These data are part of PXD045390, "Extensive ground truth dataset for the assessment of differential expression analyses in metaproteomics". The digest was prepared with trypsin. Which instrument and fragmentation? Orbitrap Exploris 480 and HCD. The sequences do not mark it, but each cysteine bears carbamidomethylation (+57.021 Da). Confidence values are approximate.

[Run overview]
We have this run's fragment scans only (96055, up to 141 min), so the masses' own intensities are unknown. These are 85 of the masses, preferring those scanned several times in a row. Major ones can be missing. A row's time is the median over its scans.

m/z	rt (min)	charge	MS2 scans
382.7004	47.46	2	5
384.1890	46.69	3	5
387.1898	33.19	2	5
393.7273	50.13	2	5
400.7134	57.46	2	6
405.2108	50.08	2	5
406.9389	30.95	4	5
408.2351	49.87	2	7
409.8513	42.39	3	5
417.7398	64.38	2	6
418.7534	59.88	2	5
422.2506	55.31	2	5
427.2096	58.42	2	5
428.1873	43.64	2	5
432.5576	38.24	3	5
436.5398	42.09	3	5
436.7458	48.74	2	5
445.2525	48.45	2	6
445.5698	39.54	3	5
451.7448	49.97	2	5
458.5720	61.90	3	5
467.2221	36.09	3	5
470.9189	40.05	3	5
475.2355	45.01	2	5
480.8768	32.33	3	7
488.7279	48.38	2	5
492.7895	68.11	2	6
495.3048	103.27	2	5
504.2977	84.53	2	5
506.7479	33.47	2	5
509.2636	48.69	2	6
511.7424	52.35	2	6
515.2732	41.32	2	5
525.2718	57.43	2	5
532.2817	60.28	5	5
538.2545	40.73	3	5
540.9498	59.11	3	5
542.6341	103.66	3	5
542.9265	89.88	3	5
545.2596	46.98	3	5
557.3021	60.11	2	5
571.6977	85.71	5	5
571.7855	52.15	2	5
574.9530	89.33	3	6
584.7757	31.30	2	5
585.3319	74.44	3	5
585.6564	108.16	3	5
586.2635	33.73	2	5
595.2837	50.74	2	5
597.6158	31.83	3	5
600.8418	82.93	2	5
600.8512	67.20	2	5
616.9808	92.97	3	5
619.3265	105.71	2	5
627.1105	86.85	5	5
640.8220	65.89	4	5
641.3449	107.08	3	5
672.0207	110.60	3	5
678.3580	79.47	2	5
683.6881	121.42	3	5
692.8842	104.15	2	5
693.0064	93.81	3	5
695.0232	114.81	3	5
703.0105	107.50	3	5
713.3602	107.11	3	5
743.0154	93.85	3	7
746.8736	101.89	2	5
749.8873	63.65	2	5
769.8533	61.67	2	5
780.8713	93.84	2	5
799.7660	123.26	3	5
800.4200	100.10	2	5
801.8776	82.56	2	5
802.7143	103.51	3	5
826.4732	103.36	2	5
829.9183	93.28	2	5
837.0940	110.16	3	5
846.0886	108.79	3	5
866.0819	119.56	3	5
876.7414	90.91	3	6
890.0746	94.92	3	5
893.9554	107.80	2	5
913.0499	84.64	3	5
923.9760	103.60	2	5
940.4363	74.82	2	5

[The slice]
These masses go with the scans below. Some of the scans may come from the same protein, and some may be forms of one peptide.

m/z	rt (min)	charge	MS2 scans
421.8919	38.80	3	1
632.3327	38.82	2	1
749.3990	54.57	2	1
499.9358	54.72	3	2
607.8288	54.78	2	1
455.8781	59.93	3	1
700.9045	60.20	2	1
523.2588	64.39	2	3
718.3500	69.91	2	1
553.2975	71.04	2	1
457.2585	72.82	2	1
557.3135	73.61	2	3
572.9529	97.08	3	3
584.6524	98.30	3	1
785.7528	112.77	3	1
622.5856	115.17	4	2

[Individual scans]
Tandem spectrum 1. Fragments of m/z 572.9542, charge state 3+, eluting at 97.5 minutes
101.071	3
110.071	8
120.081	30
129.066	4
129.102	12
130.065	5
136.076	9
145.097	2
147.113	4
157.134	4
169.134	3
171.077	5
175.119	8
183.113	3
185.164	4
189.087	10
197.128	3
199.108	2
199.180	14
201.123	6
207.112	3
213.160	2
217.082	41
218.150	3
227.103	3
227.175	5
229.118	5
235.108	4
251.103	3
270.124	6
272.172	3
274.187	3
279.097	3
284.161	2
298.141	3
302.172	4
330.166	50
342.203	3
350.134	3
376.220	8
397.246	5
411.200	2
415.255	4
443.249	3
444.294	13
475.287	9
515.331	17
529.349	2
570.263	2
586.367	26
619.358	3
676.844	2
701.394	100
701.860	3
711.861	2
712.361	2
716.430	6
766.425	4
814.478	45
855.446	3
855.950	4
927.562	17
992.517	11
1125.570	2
Proposed sequence: QWSSVHPEFSFLPR (probable)
From: Sulfite reductase (cysI, Q1MGY5, Rhizobium johnstonii)
Fragment assignments:
175.12,y1
272.17,y2
619.36,y5
766.43,y6
992.52,y8
701.86,y12^2+
570.26,b5-H2O
101.07,a1
110.07,immonium H
120.08,immonium F
Probable second peptide in the scan: TDLIDAAGLVR, 2+, precursor 572.32. Ions: b2 217.08, y2 274.19, b3 330.17, b4 443.25, y4 444.29, y5 515.33, y6 586.37, y7 701.39, y8 814.48, y9 927.56

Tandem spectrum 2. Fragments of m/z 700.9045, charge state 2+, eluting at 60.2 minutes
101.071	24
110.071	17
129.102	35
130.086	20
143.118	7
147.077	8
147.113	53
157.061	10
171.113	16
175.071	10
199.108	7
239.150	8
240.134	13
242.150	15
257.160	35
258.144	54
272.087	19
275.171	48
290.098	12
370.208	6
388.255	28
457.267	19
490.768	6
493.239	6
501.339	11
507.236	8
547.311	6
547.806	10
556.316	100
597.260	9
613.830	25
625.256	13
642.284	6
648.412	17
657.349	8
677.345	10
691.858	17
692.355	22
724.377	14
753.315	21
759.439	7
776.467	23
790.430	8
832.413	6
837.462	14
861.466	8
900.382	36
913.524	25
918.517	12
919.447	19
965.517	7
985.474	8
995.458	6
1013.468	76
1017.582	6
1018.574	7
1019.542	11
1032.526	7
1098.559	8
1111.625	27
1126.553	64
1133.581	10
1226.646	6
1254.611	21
Proposed sequence: AAIQVHDIGLHVK (likely)
From: Sulfite reductase (cysI, Q1MGY5, Rhizobium johnstonii), if the peptide is right
Fragment assignments:
147.11,y1
918.52,y8
1017.58,y9
1018.57,b10
129.10,y1-H2O
130.09,y1-NH3
101.07,immonium Q
110.07,immonium H
Probable second peptide in the scan: SSDPTHQFLIQK, 2+, precursor 700.86. Ions: b2 175.07, y2 275.17, b3 290.10, y3 388.26, y4 501.34, b6 625.26, y5 648.41, b7 753.32, y6 776.47, b8 900.38, y7 913.52, b9 1013.47, y9 1111.63, b10 1126.55, y10 1226.65, b11 1254.61

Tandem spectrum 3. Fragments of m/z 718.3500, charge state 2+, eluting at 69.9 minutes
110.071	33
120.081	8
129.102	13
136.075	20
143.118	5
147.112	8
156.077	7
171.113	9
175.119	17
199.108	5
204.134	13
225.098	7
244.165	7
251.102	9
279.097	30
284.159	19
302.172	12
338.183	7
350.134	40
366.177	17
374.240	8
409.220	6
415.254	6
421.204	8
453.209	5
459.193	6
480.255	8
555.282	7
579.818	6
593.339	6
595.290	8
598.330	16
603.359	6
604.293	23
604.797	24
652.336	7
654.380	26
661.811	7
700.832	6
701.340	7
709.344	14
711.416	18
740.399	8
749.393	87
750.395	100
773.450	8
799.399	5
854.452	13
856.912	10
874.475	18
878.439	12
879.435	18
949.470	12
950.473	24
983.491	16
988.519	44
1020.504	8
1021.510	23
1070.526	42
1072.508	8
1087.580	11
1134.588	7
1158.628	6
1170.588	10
Proposed sequence: LDHSENFLAAYR (confident)
From: Sulfite reductase (cysI, Q1MGY5, Rhizobium johnstonii)
Fragment assignments:
175.12,y1
338.18,y2
409.22,y3
480.26,y4
593.34,y5
854.45,y7
983.49,y8
1070.53,y9
604.29,y10^2+
661.81,y11^2+
366.18,b3
453.21,b4
595.29,y10-H2O^2+
709.34,prec-H2O^2+
110.07,immonium H
120.08,immonium F
136.08,immonium Y
604.80,y10^2+ isotope
Probable second peptide in the scan: YDAVNYISHGIGK, 2+, precursor 718.86. Ions: y1 147.11, y2 204.13, b2 279.10, b3 350.13, y4 374.24, y6 598.33, y7 711.42, y8 874.48, y9 988.52, y11 1158.63

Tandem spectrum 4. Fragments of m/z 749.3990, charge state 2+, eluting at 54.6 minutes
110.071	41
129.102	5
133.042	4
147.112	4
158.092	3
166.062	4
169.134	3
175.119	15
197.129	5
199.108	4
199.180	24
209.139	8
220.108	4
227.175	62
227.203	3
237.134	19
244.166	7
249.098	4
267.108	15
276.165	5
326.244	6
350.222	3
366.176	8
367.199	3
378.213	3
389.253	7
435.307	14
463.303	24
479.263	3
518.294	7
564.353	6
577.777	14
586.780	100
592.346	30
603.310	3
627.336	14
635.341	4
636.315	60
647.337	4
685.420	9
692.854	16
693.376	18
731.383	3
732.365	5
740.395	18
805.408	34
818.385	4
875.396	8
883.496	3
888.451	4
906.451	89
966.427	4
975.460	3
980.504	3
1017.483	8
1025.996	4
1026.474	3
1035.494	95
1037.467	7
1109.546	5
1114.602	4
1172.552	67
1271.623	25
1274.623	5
Proposed sequence: ILVHETGTEELTR (confident)
From: Sulfite reductase (cysI, Q1MGY5, Rhizobium johnstonii)
Fragment assignments:
175.12,y1
276.17,y2
389.25,y3
518.29,y4
647.34,y5
805.41,y7
906.45,y8
1035.49,y9
1172.55,y10
586.78,y10^2+
1271.62,y11
636.32,y11^2+
692.85,y12^2+
227.18,b2
326.24,b3
463.30,b4
592.35,b5
980.50,b9
1109.55,b10
158.09,y1-NH3
1017.48,y9-H2O
577.78,y10-H2O^2+
199.18,a2
435.31,a4
564.35,a5
740.40,prec-H2O^2+
209.14,int VH-CO
237.13,int VH
249.10,int HE-H2O
267.11,int HE
366.18,int VHE
479.26,int LVHE
110.07,immonium H

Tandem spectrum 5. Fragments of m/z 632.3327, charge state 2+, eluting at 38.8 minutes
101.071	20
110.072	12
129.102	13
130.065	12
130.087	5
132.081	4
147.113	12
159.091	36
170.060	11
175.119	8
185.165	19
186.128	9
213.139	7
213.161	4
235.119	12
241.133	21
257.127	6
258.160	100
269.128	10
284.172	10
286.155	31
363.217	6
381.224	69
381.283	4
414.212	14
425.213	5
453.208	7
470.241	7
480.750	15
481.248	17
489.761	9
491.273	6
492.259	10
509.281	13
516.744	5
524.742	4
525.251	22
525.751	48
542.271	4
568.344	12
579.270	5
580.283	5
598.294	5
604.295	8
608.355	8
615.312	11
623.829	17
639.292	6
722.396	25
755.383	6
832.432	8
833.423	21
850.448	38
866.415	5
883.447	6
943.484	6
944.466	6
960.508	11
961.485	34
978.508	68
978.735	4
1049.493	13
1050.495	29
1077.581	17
Proposed sequence: WVQQNVQPHK (confident)
From: Sulfite reductase (cysI, Q1MGY5, Rhizobium johnstonii)
Fragment assignments:
147.11,y1
284.17,y2
381.22,y3
509.28,y4
608.36,y5
722.40,y6
850.45,y7
978.51,y8
489.76,y8^2+
1077.58,y9
286.16,b2
414.21,b3
542.27,b4
755.38,b6
883.45,b7
129.10,y1-H2O
130.09,y1-NH3
363.22,y3-H2O
491.27,y4-H2O
492.26,y4-NH3
833.42,y7-NH3
961.49,y8-NH3
481.25,y8-NH3^2+
525.25,b4-NH3
639.29,b5-NH3
866.42,b7-NH3
258.16,a2
623.83,prec-NH3^2+
235.12,int PH
101.07,immonium Q
110.07,immonium H
159.09,immonium W

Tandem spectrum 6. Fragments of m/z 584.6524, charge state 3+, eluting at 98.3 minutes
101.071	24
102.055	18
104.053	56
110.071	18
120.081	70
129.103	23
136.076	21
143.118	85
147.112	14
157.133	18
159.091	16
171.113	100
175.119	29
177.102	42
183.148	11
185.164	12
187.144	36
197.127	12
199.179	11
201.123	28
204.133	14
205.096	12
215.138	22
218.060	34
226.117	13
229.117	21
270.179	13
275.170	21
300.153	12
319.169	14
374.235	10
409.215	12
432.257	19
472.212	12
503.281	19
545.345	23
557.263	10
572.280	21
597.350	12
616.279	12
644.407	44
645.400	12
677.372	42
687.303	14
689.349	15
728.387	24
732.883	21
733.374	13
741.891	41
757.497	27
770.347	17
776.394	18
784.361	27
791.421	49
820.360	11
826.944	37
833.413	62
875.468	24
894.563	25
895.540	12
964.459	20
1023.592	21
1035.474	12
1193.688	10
Proposed sequence: VAVECGLEHIVLLSGR (confident)
From: NmrA-like domain-containing protein (RL0499, Q1MM11, Rhizobium johnstonii)
Fragment assignments:
175.12,y1
319.17,y3
432.26,y4
545.35,y5
644.41,y6
757.50,y7
894.56,y8
1023.59,y9
1193.69,y11
597.35,y11^2+
677.37,y12^2+
741.89,y13^2+
791.42,y14^2+
826.94,y15^2+
171.11,b2
270.18,b3
616.28,b6
732.88,y13-H2O^2+
733.37,y13-NH3^2+
143.12,a2
201.12,int LS
229.12,int VE
300.15,int AVE
102.06,immonium E
110.07,immonium H
Probable second peptide in the scan: GCVGELTAMGSWEVAGK, 3+, precursor 584.61. Ions: y1 147.11, y2 204.13, b2 218.06, y3 275.17, y5 503.28, y7 776.39, y8 833.41, y9 964.46

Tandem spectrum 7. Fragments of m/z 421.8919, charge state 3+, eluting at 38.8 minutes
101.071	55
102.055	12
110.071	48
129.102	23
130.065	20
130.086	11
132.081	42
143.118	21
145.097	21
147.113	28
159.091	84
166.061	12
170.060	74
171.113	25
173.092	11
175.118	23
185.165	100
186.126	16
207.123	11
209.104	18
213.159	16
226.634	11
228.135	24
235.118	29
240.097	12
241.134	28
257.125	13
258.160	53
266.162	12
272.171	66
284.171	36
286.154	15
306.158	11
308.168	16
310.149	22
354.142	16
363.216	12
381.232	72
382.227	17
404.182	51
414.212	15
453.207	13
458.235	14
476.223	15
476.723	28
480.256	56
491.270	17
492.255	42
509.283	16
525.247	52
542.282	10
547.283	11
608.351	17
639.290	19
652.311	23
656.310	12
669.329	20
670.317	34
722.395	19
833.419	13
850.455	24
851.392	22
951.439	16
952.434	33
Same neutral mass as scan 5, in a different charge state and at about the same time. The peaks in common include scan 5's b4, y1, y2, y3, y4, y5, y6 and y7.
Proposed sequence: WVQQNVQPHK (confident)
From: Sulfite reductase (cysI, Q1MGY5, Rhizobium johnstonii)
Fragment assignments:
147.11,y1
284.17,y2
381.23,y3
509.28,y4
608.35,y5
722.40,y6
850.46,y7
286.15,b2
414.21,b3
542.28,b4
656.31,b5
129.10,y1-H2O
130.09,y1-NH3
266.16,y2-H2O
363.22,y3-H2O
491.27,y4-H2O
492.26,y4-NH3
833.42,y7-NH3
525.25,b4-NH3
639.29,b5-NH3
258.16,a2
101.07,immonium Q
110.07,immonium H
159.09,immonium W

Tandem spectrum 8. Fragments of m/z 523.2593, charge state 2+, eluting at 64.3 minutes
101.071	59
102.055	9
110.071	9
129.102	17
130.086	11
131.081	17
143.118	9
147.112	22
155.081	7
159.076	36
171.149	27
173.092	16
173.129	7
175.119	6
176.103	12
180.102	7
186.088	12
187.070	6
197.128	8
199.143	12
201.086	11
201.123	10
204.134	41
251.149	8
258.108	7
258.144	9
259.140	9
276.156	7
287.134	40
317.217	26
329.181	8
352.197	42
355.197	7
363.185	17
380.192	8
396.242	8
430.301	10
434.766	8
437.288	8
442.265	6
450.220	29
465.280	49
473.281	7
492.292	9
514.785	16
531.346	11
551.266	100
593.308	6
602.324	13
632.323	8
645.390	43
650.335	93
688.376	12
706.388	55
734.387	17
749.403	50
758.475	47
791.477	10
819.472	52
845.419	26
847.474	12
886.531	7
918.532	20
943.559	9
Proposed sequence: AEGWENLAR (probable)
From: Sulfite reductase (cysI, Q1MGY5, Rhizobium johnstonii)
Fragment assignments:
175.12,y1
473.28,y4
602.32,y5
845.42,y7
201.09,b2
258.11,b3
173.09,a2
102.06,immonium E
Probable second peptide in the scan: ITHLPSGIVVTSSEK, 3+, precursor 523.29. Ions: y1 147.11, y2 276.16, b3 352.20, y3 363.19, y4 450.22, b4 465.28, y5 551.27, y6 650.34, b7 706.39, y7 749.40, b8 819.47, b9 918.53

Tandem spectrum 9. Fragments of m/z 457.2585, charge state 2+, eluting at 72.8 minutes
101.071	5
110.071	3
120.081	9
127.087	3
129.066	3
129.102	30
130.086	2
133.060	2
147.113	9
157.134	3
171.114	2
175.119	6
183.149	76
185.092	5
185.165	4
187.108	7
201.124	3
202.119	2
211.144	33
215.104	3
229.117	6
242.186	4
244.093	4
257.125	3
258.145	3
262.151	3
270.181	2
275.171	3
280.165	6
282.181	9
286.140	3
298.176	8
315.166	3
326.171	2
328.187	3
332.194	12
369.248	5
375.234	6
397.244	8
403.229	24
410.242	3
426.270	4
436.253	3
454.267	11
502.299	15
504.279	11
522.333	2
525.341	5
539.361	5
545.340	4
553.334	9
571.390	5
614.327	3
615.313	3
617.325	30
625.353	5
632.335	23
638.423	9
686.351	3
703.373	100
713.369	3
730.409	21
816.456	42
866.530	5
Proposed sequence: PLAQEISR (confident)
From: Sulfite reductase (cysI, Q1MGY5, Rhizobium johnstonii)
Fragment assignments:
175.12,y1
262.15,y2
375.23,y3
504.28,y4
632.34,y5
703.37,y6
816.46,y7
211.14,b2
282.18,b3
410.24,b4
614.33,y5-H2O
615.31,y5-NH3
686.35,y6-NH3
183.15,a2
201.12,int IS
101.07,immonium Q

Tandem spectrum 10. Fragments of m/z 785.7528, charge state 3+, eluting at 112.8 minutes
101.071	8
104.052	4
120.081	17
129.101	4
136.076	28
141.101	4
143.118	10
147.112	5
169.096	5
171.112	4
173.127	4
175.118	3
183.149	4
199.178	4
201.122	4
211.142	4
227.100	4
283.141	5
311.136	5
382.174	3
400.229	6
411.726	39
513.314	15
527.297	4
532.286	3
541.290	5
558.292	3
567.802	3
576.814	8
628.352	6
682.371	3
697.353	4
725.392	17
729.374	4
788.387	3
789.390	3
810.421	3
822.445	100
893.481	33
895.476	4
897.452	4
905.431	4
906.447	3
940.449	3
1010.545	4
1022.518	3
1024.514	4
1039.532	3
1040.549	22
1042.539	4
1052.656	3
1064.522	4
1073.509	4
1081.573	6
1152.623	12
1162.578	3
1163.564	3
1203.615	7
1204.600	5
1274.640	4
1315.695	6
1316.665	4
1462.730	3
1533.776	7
Proposed sequence: LPEKDVQSIAAYFAPPDLPQR (confident)
From: Sulfite reductase (cysI, Q1MGY5, Rhizobium johnstonii)
Fragment assignments:
175.12,y1
400.23,y3
513.31,y4
628.35,y5
725.39,y6
822.45,y7
411.73,y7^2+
893.48,y8
1040.55,y9
1203.62,y10
1274.64,y11
211.14,b2
682.37,b6
810.42,b7
897.45,b8
1010.55,b9
1081.57,b10
541.29,b10^2+
1152.62,b11
576.81,b11^2+
1315.70,b12
1462.73,b13
1533.78,b14
1064.52,y19-NH3^2+
532.29,b10-H2O^2+
567.80,b11-H2O^2+
183.15,a2
141.10,int AP-CO
169.10,int AP
173.13,int SI-CO
201.12,int SI
227.10,int PE
283.14,int YF-CO
311.14,int YF
382.17,int AYF
697.35,int PEKDVQ
101.07,immonium Q
120.08,immonium F
136.08,immonium Y

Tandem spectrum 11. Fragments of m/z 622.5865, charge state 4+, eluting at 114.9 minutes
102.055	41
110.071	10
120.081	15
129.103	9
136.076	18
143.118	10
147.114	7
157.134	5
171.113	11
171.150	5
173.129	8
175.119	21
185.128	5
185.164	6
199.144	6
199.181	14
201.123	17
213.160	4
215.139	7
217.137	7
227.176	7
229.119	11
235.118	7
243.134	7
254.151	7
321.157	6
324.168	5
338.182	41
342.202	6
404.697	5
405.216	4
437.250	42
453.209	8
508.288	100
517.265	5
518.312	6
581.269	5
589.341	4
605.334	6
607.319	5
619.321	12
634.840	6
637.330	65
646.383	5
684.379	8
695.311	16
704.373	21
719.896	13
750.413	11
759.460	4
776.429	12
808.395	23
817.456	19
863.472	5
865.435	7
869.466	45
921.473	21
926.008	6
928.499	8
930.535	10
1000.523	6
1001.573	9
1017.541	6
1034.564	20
Proposed sequence: VSHEQNLILPHVALADLEAVYR (confident)
From: Sulfite reductase (cysI, Q1MGY5, Rhizobium johnstonii)
Fragment assignments:
175.12,y1
338.18,y2
437.25,y3
508.29,y4
637.33,y5
750.41,y6
865.44,y7
324.17,b3
453.21,b4
581.27,b5
695.31,b6
808.40,b7
404.70,b7^2+
921.47,b8
1034.56,b9
634.84,b11^2+
684.38,b12^2+
719.90,b13^2+
776.43,b14^2+
869.47,b16^2+
926.01,b17^2+
321.16,y2-NH3
619.32,y5-H2O
1017.54,b9-NH3
143.12,int VA-CO
157.13,int AL-CO
171.11,int VA
185.13,int AL
199.18,int LI-CO
201.12,int DL-CO
215.14,int LE-CO
227.18,int LI
229.12,int DL
235.12,int PH
243.13,int LE
518.31,int PHVAL
589.34,int PHVALA
102.06,immonium E
110.07,immonium H
136.08,immonium Y

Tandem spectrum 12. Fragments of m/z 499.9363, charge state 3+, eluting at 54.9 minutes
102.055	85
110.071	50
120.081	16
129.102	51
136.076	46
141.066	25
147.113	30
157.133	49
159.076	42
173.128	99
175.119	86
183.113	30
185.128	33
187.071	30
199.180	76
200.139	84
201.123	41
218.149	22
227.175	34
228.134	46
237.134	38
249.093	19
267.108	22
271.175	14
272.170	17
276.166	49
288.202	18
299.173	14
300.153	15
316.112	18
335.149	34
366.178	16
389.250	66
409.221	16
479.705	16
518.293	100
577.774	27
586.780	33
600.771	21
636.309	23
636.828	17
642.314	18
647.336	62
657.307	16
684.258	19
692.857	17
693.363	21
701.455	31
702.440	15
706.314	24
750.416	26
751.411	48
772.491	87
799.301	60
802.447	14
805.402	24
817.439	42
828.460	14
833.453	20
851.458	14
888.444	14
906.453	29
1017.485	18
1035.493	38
Same neutral mass as scan 4, at another charge and at about the same time. Recurring here: that scan's y4, y5, y7, y8, y9, y10^2+, y11^2+ and y12^2+.
Proposed sequence: ILVHETGTEELTR (confident)
From: Sulfite reductase (cysI, Q1MGY5, Rhizobium johnstonii)
Fragment assignments:
175.12,y1
276.17,y2
389.25,y3
518.29,y4
647.34,y5
805.40,y7
906.45,y8
1035.49,y9
586.78,y10^2+
636.31,y11^2+
692.86,y12^2+
227.18,b2
750.42,b7
851.46,b8
366.18,y6-NH3^2+
888.44,y8-H2O
1017.49,y9-H2O
577.77,y10-H2O^2+
833.45,b8-H2O
199.18,a2
102.06,immonium E
110.07,immonium H
693.36,y12^2+ isotope

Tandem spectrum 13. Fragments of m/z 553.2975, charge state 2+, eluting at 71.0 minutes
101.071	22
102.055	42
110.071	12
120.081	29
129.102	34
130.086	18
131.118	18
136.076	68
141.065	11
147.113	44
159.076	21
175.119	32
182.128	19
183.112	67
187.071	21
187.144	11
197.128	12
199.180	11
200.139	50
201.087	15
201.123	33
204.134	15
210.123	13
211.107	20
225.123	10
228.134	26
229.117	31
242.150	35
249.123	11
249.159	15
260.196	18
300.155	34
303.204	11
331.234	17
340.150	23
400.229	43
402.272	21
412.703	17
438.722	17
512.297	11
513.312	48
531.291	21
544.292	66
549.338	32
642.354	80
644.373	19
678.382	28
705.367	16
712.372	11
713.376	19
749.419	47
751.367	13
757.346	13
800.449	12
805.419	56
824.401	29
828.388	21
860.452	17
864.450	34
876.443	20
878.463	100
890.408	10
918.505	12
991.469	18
Proposed sequence: QVEAEFAALK (confident)
From: Sulfite reductase (cysI, Q1MGY5, Rhizobium johnstonii)
Fragment assignments:
147.11,y1
260.20,y2
331.23,y3
402.27,y4
549.34,y5
678.38,y6
749.42,y7
878.46,y8
228.13,b2
129.10,y1-H2O
130.09,y1-NH3
860.45,y8-H2O
210.12,b2-H2O
211.11,b2-NH3
340.15,b3-NH3
757.35,b7-H2O
828.39,b8-H2O
101.07,a1
200.14,a2
544.29,prec-H2O^2+
102.06,immonium E
120.08,immonium F
Probable second peptide in the scan: ADLYELPQR, 2+, precursor 552.79. Ions: y1 175.12, b2 187.07, b3 300.16, y3 400.23, y4 513.31, y5 642.35, y6 805.42, y7 918.51

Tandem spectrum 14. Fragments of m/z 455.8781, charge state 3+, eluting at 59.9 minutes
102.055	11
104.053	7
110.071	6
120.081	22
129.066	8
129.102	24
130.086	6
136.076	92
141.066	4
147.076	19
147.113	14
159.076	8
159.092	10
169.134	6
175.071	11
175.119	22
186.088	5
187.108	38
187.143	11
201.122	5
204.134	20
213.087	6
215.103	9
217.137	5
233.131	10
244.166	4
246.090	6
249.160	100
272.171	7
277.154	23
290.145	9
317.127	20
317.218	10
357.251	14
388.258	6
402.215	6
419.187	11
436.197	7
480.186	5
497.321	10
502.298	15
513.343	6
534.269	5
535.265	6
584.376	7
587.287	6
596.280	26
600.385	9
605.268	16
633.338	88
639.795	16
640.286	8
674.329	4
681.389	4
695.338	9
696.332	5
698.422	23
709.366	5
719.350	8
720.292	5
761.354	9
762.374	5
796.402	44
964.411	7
Proposed sequence: SSARPFDWEDR (confident)
From: NmrA-like domain-containing protein (RL0499, Q1MM11, Rhizobium johnstonii)
Fragment assignments:
175.12,y1
290.15,y2
419.19,y3
605.27,y4
720.29,y5
964.41,y7
596.28,y9^2+
639.80,y10^2+
175.07,b2
761.35,b7
147.08,a2
102.06,immonium E
120.08,immonium F
159.09,immonium W
Probable second peptide in the scan: LYMNAIGK, 2+, precursor 455.25. Ions: y1 147.11, y2 204.13, b2 277.15, y3 317.22, y5 502.30, y6 633.34, y7 796.40

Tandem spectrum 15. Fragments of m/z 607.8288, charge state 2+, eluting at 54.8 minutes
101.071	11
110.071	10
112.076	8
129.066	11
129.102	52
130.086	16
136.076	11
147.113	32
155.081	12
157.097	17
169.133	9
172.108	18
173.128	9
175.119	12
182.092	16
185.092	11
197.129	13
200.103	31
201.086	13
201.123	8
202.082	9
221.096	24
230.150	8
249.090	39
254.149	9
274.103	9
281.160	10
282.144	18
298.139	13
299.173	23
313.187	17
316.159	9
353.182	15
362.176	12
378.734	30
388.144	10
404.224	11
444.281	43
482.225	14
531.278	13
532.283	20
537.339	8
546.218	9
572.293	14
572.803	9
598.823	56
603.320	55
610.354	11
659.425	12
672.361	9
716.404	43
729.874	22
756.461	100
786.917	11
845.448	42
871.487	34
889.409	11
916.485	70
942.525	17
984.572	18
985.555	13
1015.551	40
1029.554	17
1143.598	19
Proposed sequence: QAVAEIAQATGR (confident)
From: NmrA-like domain-containing protein (RL0499, Q1MM11, Rhizobium johnstonii)
Fragment assignments:
175.12,y1
404.22,y4
532.28,y5
603.32,y6
716.40,y7
845.45,y8
916.49,y9
1015.55,y10
200.10,b2
299.17,b3
316.16,y3-NH3
182.09,b2-H2O
281.16,b3-H2O
282.14,b3-NH3
353.18,b4-NH3
482.23,b5-NH3
101.07,a1
172.11,a2
598.82,prec-H2O^2+
313.19,int IAQ

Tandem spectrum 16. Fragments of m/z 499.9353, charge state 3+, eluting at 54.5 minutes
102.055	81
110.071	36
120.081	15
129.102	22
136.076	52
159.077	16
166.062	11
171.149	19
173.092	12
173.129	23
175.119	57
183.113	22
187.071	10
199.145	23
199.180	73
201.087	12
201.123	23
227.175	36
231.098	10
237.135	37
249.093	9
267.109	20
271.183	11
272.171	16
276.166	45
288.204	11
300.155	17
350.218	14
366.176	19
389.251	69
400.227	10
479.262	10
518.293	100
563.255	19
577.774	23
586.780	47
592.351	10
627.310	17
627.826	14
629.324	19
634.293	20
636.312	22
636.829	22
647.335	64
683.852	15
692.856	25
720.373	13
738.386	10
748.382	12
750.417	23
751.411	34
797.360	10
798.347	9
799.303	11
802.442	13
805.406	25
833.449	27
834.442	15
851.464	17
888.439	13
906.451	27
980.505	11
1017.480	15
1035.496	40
The same neutral mass as scan 4, in a different charge state and at about the same time. Shared peaks include that scan's y4, y5, y7, y8, y9, y10^2+, y11^2+ and y12^2+.
Proposed sequence: ILVHETGTEELTR (confident)
From: Sulfite reductase (cysI, Q1MGY5, Rhizobium johnstonii)
Fragment assignments:
175.12,y1
276.17,y2
389.25,y3
518.29,y4
647.34,y5
748.38,y6
805.41,y7
906.45,y8
1035.50,y9
586.78,y10^2+
636.31,y11^2+
692.86,y12^2+
227.18,b2
592.35,b5
750.42,b7
851.46,b8
980.51,b9
629.32,y5-H2O
888.44,y8-H2O
1017.48,y9-H2O
577.77,y10-H2O^2+
627.31,y11-H2O^2+
683.85,y12-H2O^2+
833.45,b8-H2O
199.18,a2
159.08,int TG
231.10,int ET
237.14,int VH
267.11,int HE
350.22,int LVH
366.18,int VHE
479.26,int LVHE
102.06,immonium E
110.07,immonium H

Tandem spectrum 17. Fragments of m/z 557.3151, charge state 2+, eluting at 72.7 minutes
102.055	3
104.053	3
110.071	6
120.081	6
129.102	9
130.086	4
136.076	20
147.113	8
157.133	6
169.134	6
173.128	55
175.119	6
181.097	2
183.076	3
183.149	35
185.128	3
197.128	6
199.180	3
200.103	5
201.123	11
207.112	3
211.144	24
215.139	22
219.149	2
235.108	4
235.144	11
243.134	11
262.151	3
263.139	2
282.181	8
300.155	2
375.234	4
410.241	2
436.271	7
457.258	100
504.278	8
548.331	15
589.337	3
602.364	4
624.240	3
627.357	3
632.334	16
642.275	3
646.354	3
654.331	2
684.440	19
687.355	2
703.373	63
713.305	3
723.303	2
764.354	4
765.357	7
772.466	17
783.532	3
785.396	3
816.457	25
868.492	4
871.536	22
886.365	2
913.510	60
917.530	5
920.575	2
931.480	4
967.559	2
Relative to scan 9, the neutral mass is about 200.11 Da heavier. The peaks in common include scan 9's y1, y2, y3, y4, y5, y6 and y7.
Proposed sequence: SIPLAQEISR (confident)
From: Sulfite reductase (cysI, Q1MGY5, Rhizobium johnstonii)
Fragment assignments:
175.12,y1
262.15,y2
375.23,y3
504.28,y4
632.33,y5
703.37,y6
816.46,y7
913.51,y8
457.26,y8^2+
201.12,b2
173.13,a2
157.13,int LA-CO
183.15,int IP-CO
185.13,int LA
200.10,int AQ
211.14,int IP
215.14,int EI-CO
243.13,int EI
282.18,int PLA
410.24,int PLAQ
102.06,immonium E

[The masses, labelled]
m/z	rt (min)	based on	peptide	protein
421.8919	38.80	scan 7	WVQQNVQPHK	cysI
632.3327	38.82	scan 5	WVQQNVQPHK	cysI
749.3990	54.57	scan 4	ILVHETGTEELTR	cysI
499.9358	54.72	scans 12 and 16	ILVHETGTEELTR	cysI
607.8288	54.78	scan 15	QAVAEIAQATGR	NmrA-like domain-containing protein (Q1MM11)
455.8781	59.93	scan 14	SSARPFDWEDR	NmrA-like domain-containing protein (Q1MM11)
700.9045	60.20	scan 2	AAIQVHDIGLHVK (uncertain)	cysI, if the peptide is right
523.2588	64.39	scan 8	AEGWENLAR	cysI
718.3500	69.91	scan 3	LDHSENFLAAYR	cysI
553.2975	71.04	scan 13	QVEAEFAALK	cysI
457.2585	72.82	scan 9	PLAQEISR	cysI
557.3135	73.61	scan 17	SIPLAQEISR	cysI
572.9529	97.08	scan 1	QWSSVHPEFSFLPR	cysI
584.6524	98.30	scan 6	VAVECGLEHIVLLSGR	NmrA-like domain-containing protein (Q1MM11)
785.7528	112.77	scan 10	LPEKDVQSIAAYFAPPDLPQR	cysI
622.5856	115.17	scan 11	VSHEQNLILPHVALADLEAVYR	cysI

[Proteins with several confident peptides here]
- Scans 1, 3, 4, 5, 7, 8, 9, 10, 11, 12, 13, 16 and 17: 10 peptides of Sulfite reductase (cysI, Q1MGY5, Rhizobium johnstonii). These scans cover residues 151-164, 253-275, 281-310, 321-330, 373-394, 428-437 and 526-537 of its 556 residues. Scan 2 may belong here too.
- Scans 6, 14 and 15: 3 peptides of NmrA-like domain-containing protein (RL0499, Q1MM11, Rhizobium johnstonii). These scans cover residues 36-46, 82-97 and 189-200 of its 274 residues.